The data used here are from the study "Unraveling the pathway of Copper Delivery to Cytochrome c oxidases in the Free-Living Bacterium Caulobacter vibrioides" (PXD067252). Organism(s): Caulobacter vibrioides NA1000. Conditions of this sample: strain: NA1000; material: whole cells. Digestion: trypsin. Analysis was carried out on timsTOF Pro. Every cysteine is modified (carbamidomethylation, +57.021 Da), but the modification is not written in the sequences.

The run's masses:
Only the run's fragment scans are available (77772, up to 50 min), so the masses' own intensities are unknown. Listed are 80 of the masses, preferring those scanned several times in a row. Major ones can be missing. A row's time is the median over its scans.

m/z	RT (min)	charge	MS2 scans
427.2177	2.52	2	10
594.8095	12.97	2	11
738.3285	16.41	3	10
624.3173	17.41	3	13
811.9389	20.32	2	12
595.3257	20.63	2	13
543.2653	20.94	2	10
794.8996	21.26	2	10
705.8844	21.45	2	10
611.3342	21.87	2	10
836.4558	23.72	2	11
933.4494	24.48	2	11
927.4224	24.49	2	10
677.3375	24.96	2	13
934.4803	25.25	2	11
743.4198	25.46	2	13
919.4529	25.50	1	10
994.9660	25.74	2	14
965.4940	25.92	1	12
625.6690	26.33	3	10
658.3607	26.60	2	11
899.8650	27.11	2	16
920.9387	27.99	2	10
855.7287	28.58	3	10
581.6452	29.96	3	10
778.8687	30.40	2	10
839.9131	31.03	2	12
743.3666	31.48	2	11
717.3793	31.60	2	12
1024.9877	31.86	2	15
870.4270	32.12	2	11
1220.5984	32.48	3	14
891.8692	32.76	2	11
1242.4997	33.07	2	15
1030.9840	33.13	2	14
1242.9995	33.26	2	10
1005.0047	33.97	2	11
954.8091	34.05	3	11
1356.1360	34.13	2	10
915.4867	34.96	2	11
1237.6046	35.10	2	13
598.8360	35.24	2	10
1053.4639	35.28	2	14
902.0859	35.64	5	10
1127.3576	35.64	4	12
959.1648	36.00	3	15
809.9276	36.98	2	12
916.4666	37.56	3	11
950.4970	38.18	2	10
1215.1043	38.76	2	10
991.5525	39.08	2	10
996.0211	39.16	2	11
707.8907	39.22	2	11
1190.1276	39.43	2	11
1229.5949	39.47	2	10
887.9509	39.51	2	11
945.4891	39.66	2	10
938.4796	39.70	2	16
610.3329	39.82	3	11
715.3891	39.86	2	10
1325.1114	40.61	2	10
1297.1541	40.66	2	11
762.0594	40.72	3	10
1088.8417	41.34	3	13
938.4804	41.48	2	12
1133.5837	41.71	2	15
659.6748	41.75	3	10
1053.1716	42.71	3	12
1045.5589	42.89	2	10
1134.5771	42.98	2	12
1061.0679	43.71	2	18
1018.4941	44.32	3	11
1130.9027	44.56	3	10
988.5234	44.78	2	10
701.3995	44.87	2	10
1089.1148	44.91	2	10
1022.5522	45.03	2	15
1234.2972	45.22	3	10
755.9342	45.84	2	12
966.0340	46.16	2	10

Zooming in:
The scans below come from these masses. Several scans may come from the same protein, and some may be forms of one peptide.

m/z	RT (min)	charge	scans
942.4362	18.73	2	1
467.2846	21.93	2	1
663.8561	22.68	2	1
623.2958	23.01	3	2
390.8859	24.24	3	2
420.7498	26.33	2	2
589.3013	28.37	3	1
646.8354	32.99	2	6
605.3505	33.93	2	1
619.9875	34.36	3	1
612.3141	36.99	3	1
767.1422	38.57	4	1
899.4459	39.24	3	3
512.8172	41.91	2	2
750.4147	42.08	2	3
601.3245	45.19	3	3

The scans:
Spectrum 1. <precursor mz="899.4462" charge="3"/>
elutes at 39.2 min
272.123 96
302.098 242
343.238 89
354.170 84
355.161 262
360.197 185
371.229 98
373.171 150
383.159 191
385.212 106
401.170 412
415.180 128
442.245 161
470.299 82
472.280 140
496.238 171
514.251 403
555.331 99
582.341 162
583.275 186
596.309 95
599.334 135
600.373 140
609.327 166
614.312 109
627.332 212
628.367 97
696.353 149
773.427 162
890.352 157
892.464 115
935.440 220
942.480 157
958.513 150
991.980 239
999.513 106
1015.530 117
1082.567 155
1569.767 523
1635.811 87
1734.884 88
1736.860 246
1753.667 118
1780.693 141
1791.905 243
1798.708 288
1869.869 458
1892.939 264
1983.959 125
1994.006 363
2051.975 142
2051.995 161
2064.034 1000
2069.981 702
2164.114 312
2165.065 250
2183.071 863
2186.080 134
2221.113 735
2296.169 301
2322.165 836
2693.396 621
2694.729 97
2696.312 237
Plausible peptides:
- EGDVILSIDGQPVNDEGGGAFAIGTHK	very strong, 99%
Protein: DegP/HtrA-family serine protease (CCNA_01341, A0A0H3C696)
Peak assignments:
  272.123 internal GDV
  302.098 b3
  373.171 a4
  383.159 b4-H2O
  385.212 y3
  401.170 b4
  442.245 y4
  496.238 b5-H2O
  514.251 b5
  555.331 y5
  609.327 b6-H2O
  627.332 b6
  696.353 b7-H2O
  773.427 y7
  935.440 y19^2
  942.480 b9
  958.513 y10
  991.980 y20^2
  999.513 b10
  1015.530 y11
  1569.767 y16
  1736.860 y18-H2O
  1869.869 y19
  2051.975 y21-H2O
  2069.981 y21
  2165.065 y22-H2O
  2183.071 y22
  2296.169 y23
  2696.312 p

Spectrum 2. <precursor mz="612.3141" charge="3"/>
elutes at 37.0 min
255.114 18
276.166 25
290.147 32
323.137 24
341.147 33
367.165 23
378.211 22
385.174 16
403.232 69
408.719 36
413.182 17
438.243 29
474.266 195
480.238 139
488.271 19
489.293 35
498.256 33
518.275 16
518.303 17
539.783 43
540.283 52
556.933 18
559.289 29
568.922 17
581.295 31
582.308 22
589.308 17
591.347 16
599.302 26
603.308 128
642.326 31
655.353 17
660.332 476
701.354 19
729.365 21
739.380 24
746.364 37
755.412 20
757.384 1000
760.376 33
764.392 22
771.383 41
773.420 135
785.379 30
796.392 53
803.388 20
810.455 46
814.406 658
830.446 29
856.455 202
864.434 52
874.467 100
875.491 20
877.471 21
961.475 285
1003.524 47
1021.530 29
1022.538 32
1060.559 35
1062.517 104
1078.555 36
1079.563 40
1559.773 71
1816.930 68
Plausible peptides:
- FKPDATLTFGPGEALDR	very strong, 99%
Protein: L-lysine 6-oxidase (CCNA_00591, A0A0H3C436)
Peak assignments:
  276.166 b2
  290.147 y2
  341.147 internal GPGE
  378.211 b7-H2O^2
  385.174 internal PDAT
  403.232 y3
  474.266 y4
  498.256 internal PDATL
  539.783 b10^2
  540.283 b10^2+i
  559.289 b5
  599.302 internal PDATLT
  603.308 y5
  642.326 b6-H2O
  660.332 b6
  739.380 y7-H2O
  755.412 b7-H2O
  757.384 y7
  764.392 b15-H2O^2
  771.383 y15-H2O^2
  773.420 b7
  796.392 y8-H2O
  814.406 y8
  856.455 b8-H2O
  874.467 b8
  961.475 y9
  1003.524 b9-H2O
  1021.530 b9
  1022.538 b9+i
  1060.559 b10-H2O
  1062.517 y10
  1078.555 b10
  1079.563 b10+i
  1559.773 y15

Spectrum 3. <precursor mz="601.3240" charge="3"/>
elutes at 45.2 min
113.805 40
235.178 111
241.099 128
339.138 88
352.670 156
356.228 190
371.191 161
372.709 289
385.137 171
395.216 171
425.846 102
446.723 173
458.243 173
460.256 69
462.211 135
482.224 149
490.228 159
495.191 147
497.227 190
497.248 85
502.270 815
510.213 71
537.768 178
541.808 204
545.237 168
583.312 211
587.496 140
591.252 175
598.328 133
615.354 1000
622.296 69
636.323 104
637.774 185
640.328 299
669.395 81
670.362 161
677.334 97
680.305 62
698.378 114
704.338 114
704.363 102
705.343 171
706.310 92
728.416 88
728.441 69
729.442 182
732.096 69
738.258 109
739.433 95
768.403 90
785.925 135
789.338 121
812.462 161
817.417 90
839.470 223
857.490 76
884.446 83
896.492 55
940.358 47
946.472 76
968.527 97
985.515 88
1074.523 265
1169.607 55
Plausible peptides:
- GREM[Oxidation]TILEQLLGNVGR	very strong, 99%
Protein: Beta-barrel assembly machine (BAM) protein BamE (bamE, A0A0H3C826)
Peak assignments:
  352.670 b6^2
  371.191 internal LEQ
  502.270 y5
  537.768 b9^2
  591.252 b5
  598.328 y6-NH3
  615.354 y6
  670.362 b12-H2O^2
  704.338 b6
  728.441 y7
  785.925 b14^2
  817.417 b7
  839.470 y8-NH3
  946.472 b8
  968.527 y9-NH3
  1074.523 b9
  1169.607 b10-H2O

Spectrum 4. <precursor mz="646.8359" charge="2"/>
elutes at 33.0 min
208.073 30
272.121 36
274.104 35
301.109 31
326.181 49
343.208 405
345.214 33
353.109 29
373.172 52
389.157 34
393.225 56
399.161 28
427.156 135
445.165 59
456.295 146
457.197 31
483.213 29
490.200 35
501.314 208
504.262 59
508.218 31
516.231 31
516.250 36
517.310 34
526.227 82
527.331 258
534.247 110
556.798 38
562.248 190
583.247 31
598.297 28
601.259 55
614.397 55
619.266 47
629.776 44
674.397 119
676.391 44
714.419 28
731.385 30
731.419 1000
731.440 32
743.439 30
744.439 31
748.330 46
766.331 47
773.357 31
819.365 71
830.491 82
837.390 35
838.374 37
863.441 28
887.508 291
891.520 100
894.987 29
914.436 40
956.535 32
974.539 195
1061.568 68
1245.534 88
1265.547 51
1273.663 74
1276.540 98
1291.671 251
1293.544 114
Plausible peptides:
- SGSSSGVGFAIPAR	very strong, 99%
Protein: DegP/HtrA-family serine protease (CCNA_01341, A0A0H3C696)
Peak assignments:
  301.109 b4-H2O
  326.181 y3-NH3
  343.208 y3
  445.165 b6-H2O
  456.295 y4
  527.331 y5
  534.247 a7
  562.248 b7
  601.259 b8-H2O
  619.266 b8
  674.397 y6
  731.419 y7
  748.330 b9-H2O
  766.331 b9
  819.365 b10-H2O
  830.491 y8
  837.390 b10
  887.508 y9
  956.535 y10-H2O
  974.539 y10
  1061.568 y11

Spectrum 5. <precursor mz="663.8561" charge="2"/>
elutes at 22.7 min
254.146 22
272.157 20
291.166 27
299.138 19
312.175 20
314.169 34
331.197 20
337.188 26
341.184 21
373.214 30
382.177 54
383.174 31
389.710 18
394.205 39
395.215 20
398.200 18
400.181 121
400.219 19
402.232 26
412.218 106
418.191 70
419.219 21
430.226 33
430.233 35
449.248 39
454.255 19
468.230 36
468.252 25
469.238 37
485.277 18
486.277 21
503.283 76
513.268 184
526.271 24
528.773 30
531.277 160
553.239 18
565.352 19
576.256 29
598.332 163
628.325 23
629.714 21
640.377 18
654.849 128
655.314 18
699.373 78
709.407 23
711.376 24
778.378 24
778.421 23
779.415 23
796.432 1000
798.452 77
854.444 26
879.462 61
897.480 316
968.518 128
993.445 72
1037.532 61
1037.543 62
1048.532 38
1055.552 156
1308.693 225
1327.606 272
Plausible peptides:
- GTISATPTPTPGAR	strong, 90%
Protein: Peptidoglycan binding domain/FecR protein (CCNA_03435, A0A0H3CEX3)
Peak assignments:
  254.146 b3-H2O
  272.157 b3
  341.184 b4-H2O
  389.710 y8-H2O^2
  412.218 b5-H2O
  430.233 b5
  449.248 y9^2
  503.283 a6
  513.268 b6-H2O
  531.277 b6
  598.332 y6
  628.325 b7
  654.849 p-H2O^2
  699.373 y7
  711.376 b8-H2O
  778.421 y8-H2O
  779.415 y8-NH3
  796.432 y8
  879.462 y9-H2O
  897.480 y9
  968.518 y10
  1037.543 y11-H2O
  1055.552 y11

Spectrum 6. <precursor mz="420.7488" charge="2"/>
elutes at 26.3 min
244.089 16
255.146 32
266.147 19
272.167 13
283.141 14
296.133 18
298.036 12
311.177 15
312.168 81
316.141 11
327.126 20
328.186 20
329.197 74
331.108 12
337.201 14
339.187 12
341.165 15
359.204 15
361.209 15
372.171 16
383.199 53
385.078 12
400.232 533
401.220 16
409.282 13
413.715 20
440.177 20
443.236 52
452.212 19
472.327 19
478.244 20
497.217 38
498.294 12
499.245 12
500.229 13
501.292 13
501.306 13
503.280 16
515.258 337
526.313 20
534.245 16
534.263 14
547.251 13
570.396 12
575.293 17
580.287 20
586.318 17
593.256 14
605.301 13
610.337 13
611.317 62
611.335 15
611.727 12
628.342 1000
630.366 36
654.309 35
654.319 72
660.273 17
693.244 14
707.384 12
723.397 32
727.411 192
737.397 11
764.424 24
Plausible peptides:
- LVIDAGPR	very strong, 99%
Protein: L-lysine 6-oxidase (CCNA_00591, A0A0H3C436)
Peak assignments:
  255.146 y2-NH3
  312.168 y3-NH3
  328.186 internal VID
  329.197 y3
  383.199 y4-NH3
  400.232 y4
  515.258 y5
  610.337 y6-H2O
  611.317 y6-NH3
  628.342 y6
  727.411 y7

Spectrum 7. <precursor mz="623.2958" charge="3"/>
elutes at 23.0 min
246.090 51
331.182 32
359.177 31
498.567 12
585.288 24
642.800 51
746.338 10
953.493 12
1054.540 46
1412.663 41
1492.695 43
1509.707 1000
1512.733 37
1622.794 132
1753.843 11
Plausible peptides:
- GGMLPQDDTAPGQRPGDR	strong, 90%
Protein: Beta-barrel assembly machine (BAM) protein BamE (bamE, A0A0H3C826)
Peak assignments:
  246.090 b3
  331.182 a4
  359.177 b4
  585.288 y11^2
  642.800 y12^2
  953.493 y9
  1054.540 y10
  1412.663 y13
  1492.695 y14-NH3
  1509.707 y14
  1622.794 y15
  1753.843 y16

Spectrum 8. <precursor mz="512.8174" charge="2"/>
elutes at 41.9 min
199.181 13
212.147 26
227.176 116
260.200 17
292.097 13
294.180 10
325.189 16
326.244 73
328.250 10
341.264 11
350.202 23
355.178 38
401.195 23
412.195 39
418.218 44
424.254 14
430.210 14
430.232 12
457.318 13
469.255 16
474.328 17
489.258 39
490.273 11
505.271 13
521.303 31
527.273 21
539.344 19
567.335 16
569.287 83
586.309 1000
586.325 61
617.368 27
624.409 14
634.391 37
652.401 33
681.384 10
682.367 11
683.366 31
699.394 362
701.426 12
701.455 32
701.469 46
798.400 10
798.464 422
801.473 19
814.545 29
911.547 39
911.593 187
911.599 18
Plausible peptides:
- LLVLPAWGR	very strong, 99%
Protein: L-lysine 6-oxidase (CCNA_00591, A0A0H3C436)
Peak assignments:
  199.181 a2
  227.176 b2
  326.244 b3
  350.202 y6^2
  355.178 internal PAW
  401.195 y3-NH3
  412.195 internal PAWG
  418.218 y3
  489.258 y4
  569.287 y5-NH3
  586.309 y5
  682.367 y6-NH3
  699.394 y6
  798.464 y7
  911.547 y8
Further peaks fit a co-eluting peptide: IPLNLTLLK [z=2] - y4 474.328, b6 652.401, y6 701.455, y7 814.545, y8 911.593

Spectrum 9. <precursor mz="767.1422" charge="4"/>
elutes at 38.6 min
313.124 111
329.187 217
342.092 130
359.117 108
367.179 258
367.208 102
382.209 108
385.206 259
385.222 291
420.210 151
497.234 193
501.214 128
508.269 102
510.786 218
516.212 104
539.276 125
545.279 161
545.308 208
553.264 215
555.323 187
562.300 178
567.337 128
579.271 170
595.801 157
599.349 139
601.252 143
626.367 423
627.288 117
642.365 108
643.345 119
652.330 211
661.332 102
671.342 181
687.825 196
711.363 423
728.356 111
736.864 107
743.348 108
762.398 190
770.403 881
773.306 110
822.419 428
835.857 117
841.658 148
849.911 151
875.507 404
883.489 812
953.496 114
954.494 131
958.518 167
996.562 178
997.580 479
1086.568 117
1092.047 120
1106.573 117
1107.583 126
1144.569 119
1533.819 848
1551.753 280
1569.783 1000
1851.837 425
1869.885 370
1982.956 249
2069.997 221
Against scan 1, the neutral mass is about 369.22 Da heavier. The peaks in common include that scan's y3, y5, y10, y16, y19 and y21. Moved by the same mass: that scan's b4 to 770.403 (b8 here), b5 to 883.489 (b9 here), b6 to 996.562 (b10 here).
Plausible peptides:
- AGLKEGDVILSIDGQPVNDEGGGAFAIGTHK	strong, 90%
Protein: DegP/HtrA-family serine protease (CCNA_01341, A0A0H3C696)
Peak assignments:
  367.208 y3-H2O
  382.209 internal GQPV
  385.222 y3
  508.269 y11^2
  539.276 b6-NH3
  555.323 y5
  626.367 y6
  643.345 a7
  671.342 b7
  728.356 y22^3
  736.864 y15^2
  770.403 b8
  883.489 b9
  958.518 y10
  996.562 b10
  1092.047 y22^2
  1144.569 y12
  1551.753 y16-H2O
  1569.783 y16
  1851.837 y19-H2O
  1869.885 y19
  1982.956 y20
  2069.997 y21

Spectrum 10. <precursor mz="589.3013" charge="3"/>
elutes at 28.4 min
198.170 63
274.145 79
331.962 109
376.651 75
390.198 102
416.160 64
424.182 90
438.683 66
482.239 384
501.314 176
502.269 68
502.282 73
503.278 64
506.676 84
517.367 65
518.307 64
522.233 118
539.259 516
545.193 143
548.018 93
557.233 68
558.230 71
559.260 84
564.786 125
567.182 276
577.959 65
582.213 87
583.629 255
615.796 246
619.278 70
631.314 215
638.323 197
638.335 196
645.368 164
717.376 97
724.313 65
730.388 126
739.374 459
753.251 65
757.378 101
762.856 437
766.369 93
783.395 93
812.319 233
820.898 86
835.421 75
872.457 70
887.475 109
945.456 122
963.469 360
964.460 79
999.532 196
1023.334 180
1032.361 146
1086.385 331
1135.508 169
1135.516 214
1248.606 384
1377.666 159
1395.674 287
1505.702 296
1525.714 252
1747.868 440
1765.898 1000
Plausible peptides:
- KIEFIGDSHTVGYGSR	very strong, 99%
Protein: Endoglucanase E (CCNA_02538, A0A0H3CAX0)
Peak assignments:
  482.239 y4
  518.307 b4
  522.233 y5-NH3
  539.259 y5
  559.260 y11-H2O^2
  564.786 b10^2
  583.629 p-NH3^3
  615.796 y12-H2O^2
  638.323 y6
  739.374 y7
  762.856 y14^2
  872.457 b8-H2O
  945.456 y9-H2O
  963.469 y9
  1135.516 y11
  1248.606 y12
  1377.666 y13-H2O
  1395.674 y13
  1765.898 p

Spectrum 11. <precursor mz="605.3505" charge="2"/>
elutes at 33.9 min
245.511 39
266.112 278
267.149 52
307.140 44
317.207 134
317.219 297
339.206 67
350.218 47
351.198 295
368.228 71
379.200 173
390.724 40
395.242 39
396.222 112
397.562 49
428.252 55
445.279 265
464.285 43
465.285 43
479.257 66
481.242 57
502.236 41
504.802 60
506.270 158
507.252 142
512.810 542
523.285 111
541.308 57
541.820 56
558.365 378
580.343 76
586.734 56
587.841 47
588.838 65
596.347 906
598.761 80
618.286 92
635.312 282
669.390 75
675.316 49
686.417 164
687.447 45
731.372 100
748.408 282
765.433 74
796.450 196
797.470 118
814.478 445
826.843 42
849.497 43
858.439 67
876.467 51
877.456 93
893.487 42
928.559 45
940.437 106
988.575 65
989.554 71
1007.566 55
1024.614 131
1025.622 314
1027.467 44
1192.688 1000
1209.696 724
Plausible peptides:
- QGPLQQLQIGK	very strong, 99%
Protein: Peptidoglycan binding domain/FecR protein (CCNA_03435, A0A0H3CEX3)
Peak assignments:
  266.112 b3-NH3
  317.219 y3
  368.228 a4
  379.200 b4-NH3
  396.222 b4
  428.252 y4-NH3
  445.279 y4
  464.285 y8^2
  506.270 b5-H2O
  507.252 b5-NH3
  512.810 y9^2
  558.365 y5
  580.343 internal PLQQL
  596.347 p-H2O^2
  635.312 b6-NH3
  669.390 y6-NH3
  686.417 y6
  748.408 b7-NH3
  765.433 b7
  814.478 y7
  876.467 b8-NH3
  893.487 b8
  989.554 b9-NH3
  1024.614 y9
  1209.696 p

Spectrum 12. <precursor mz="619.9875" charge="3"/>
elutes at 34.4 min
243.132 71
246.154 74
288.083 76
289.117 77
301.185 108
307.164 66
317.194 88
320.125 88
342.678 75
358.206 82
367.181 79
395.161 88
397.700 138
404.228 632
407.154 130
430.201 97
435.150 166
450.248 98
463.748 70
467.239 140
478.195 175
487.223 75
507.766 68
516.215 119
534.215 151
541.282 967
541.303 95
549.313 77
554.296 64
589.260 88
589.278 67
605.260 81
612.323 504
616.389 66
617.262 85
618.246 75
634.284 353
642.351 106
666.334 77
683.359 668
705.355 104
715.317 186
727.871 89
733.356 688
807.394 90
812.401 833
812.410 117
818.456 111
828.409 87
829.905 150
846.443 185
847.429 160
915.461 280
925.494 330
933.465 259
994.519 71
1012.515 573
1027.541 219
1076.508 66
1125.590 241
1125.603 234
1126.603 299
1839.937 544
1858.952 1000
Plausible peptides:
- KADDGFVLSLEAAHSAAR	very strong, 99%
Protein: L-aspartate oxidase (nadB, Q9A4C3)
Peak assignments:
  243.132 internal LE
  246.154 y2
  288.083 internal DDG
  317.194 y3
  320.125 internal DGF
  367.181 b7^2
  397.700 y8-H2O^2
  404.228 y4
  430.201 b4
  435.150 internal DDGF
  467.239 b9^2
  487.223 b5
  541.282 y5
  554.296 y11-H2O^2
  612.323 y6
  617.262 b6-NH3
  634.284 b6
  666.334 y7-NH3
  683.359 y7
  705.355 a7
  727.871 b14^2
  733.356 b7
  812.401 y8
  828.409 b8-H2O
  829.905 y16^2
  846.443 b8
  915.461 b9-H2O
  925.494 y9
  933.465 b9
  994.519 y10-H2O
  1012.515 y10
  1125.603 y11
  1126.603 y11+i

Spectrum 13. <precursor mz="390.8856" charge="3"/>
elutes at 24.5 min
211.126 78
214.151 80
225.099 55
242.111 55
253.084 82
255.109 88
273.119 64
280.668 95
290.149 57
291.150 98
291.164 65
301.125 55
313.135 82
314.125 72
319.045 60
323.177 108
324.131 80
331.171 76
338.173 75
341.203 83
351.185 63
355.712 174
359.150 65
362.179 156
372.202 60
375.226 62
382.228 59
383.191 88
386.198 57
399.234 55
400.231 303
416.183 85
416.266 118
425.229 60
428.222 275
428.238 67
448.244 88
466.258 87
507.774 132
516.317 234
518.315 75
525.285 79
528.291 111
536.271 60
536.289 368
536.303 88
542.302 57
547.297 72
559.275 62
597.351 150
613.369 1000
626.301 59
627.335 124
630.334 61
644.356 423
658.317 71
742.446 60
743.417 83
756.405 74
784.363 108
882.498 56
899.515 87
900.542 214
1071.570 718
Plausible peptides:
- VGDRVPMQIR	very strong, 99%
Protein: DegP/HtrA-family serine protease (CCNA_01341, A0A0H3C696)
Peak assignments:
  399.234 y3-NH3
  428.222 b4
  507.774 y8^2
  536.289 y9^2
  547.297 y4
  644.356 y5
  743.417 y6
  882.498 y7-NH3
  899.515 y7
  1071.570 y9

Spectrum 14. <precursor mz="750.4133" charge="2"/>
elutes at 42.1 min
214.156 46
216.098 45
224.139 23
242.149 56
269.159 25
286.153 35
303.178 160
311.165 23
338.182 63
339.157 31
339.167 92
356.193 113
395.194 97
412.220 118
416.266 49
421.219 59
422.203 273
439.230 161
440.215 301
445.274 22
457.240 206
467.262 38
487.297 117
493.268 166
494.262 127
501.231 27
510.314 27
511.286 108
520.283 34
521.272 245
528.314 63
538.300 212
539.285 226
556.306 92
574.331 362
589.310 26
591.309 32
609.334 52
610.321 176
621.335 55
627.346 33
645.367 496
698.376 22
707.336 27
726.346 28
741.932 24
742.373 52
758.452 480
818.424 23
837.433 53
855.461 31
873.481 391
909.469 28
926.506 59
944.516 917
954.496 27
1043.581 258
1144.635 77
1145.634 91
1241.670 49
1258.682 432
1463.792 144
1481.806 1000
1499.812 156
Plausible peptides:
- QINTVADLASAIAGR	very strong, 99%
Protein: DegP/HtrA-family serine protease (CCNA_01341, A0A0H3C696)
Peak assignments:
  214.156 a2
  216.098 internal NT
  224.139 b2-H2O
  242.149 b2
  286.153 y3-NH3
  303.178 y3
  338.182 b3-H2O
  339.167 b3-NH3
  356.193 b3
  416.266 y4
  439.230 b4-H2O
  440.215 b4-NH3
  457.240 b4
  487.297 y5
  528.314 a5
  538.300 b5-H2O
  539.285 b5-NH3
  556.306 b5
  574.331 y6
  609.334 b6-H2O
  610.321 b6-NH3
  621.335 y13-NH3^2
  627.346 b6
  645.367 y7
  742.373 b7
  758.452 y8
  855.461 b8
  873.481 y9
  909.469 b9-NH3
  926.506 b9
  944.516 y10
  1043.581 y11
  1144.635 y12
  1145.634 y12+i
  1258.682 y13
  1499.812 p

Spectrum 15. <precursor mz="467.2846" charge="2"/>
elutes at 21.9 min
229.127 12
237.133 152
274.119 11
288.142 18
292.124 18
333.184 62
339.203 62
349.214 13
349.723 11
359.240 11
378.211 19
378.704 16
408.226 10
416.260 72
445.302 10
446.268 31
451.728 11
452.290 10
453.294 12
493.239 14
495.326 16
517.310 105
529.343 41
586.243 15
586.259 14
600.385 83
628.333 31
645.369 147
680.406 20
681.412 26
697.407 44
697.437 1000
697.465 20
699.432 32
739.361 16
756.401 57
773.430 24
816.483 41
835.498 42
Plausible peptides:
- VHPAIGIAR	very strong, 99%
Protein: L-lysine 6-oxidase (CCNA_00591, A0A0H3C436)
Peak assignments:
  229.127 y2-NH3
  237.133 b2
  339.203 internal PAIG
  359.240 y3
  416.260 y4
  452.290 internal PAIGI
  529.343 y5
  600.385 y6
  680.406 y7-NH3
  697.437 y7

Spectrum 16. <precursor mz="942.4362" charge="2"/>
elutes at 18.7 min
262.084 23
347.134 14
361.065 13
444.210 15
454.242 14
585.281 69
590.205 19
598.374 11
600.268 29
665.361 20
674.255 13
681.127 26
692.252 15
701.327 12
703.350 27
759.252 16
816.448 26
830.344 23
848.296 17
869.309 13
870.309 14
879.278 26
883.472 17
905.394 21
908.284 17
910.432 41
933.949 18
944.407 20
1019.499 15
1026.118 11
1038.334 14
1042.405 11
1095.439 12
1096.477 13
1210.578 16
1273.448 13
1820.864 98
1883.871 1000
Plausible peptides:
- GGM[Oxidation]LPQDDTAPGQRPGDR	weak, 60%
Protein: Beta-barrel assembly machine (BAM) protein BamE (bamE, A0A0H3C826), if the peptide is right
Peak assignments:
  262.084 b3
  585.281 y11^2
  830.344 b8
  910.432 p-CH4SO^2
  1883.871 p

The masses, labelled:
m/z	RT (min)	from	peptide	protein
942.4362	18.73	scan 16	GGM[Oxidation]LPQDDTAPGQRPGDR (uncertain)	bamE, if the peptide is right
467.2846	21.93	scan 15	VHPAIGIAR	L-lysine 6-oxidase (A0A0H3C436)
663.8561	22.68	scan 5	GTISATPTPTPGAR	Peptidoglycan binding domain/FecR protein (A0A0H3CEX3)
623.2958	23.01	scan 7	GGMLPQDDTAPGQRPGDR	bamE
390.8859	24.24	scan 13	VGDRVPMQIR	DegP/HtrA-family serine protease (A0A0H3C696)
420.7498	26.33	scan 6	LVIDAGPR	L-lysine 6-oxidase (A0A0H3C436)
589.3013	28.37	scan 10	KIEFIGDSHTVGYGSR	Endoglucanase E (A0A0H3CAX0)
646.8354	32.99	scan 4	SGSSSGVGFAIPAR	DegP/HtrA-family serine protease (A0A0H3C696)
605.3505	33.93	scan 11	QGPLQQLQIGK	Peptidoglycan binding domain/FecR protein (A0A0H3CEX3)
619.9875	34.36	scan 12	KADDGFVLSLEAAHSAAR	nadB
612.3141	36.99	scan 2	FKPDATLTFGPGEALDR	L-lysine 6-oxidase (A0A0H3C436)
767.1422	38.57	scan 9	AGLKEGDVILSIDGQPVNDEGGGAFAIGTHK	DegP/HtrA-family serine protease (A0A0H3C696)
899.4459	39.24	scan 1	EGDVILSIDGQPVNDEGGGAFAIGTHK	DegP/HtrA-family serine protease (A0A0H3C696)
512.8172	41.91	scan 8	LLVLPAWGR	L-lysine 6-oxidase (A0A0H3C436)
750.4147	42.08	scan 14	QINTVADLASAIAGR	DegP/HtrA-family serine protease (A0A0H3C696)
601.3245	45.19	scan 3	GREM[Oxidation]TILEQLLGNVGR	bamE

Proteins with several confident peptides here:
- Scans 1, 4, 9, 13 and 14: 5 peptides of DegP/HtrA-family serine protease (CCNA_01341, A0A0H3C696). These scans cover residues 243-256, 314-354 and 439-453 of its 472 residues.
- Scans 2, 6, 8 and 15: 4 peptides of L-lysine 6-oxidase (CCNA_00591, A0A0H3C436). These scans cover residues 8-16, 170-177, 243-251 and 456-472 of its 687 residues.
- Scans 3 and 7: 2 peptides of Beta-barrel assembly machine (BAM) protein BamE (bamE, A0A0H3C826). These scans cover residues 127-160 of its 160 residues. Scan 16 may belong here too.
- Scans 5 and 11: 2 peptides of Peptidoglycan binding domain/FecR protein (CCNA_03435, A0A0H3CEX3). These scans cover residues 185-198 and 447-457 of its 457 residues.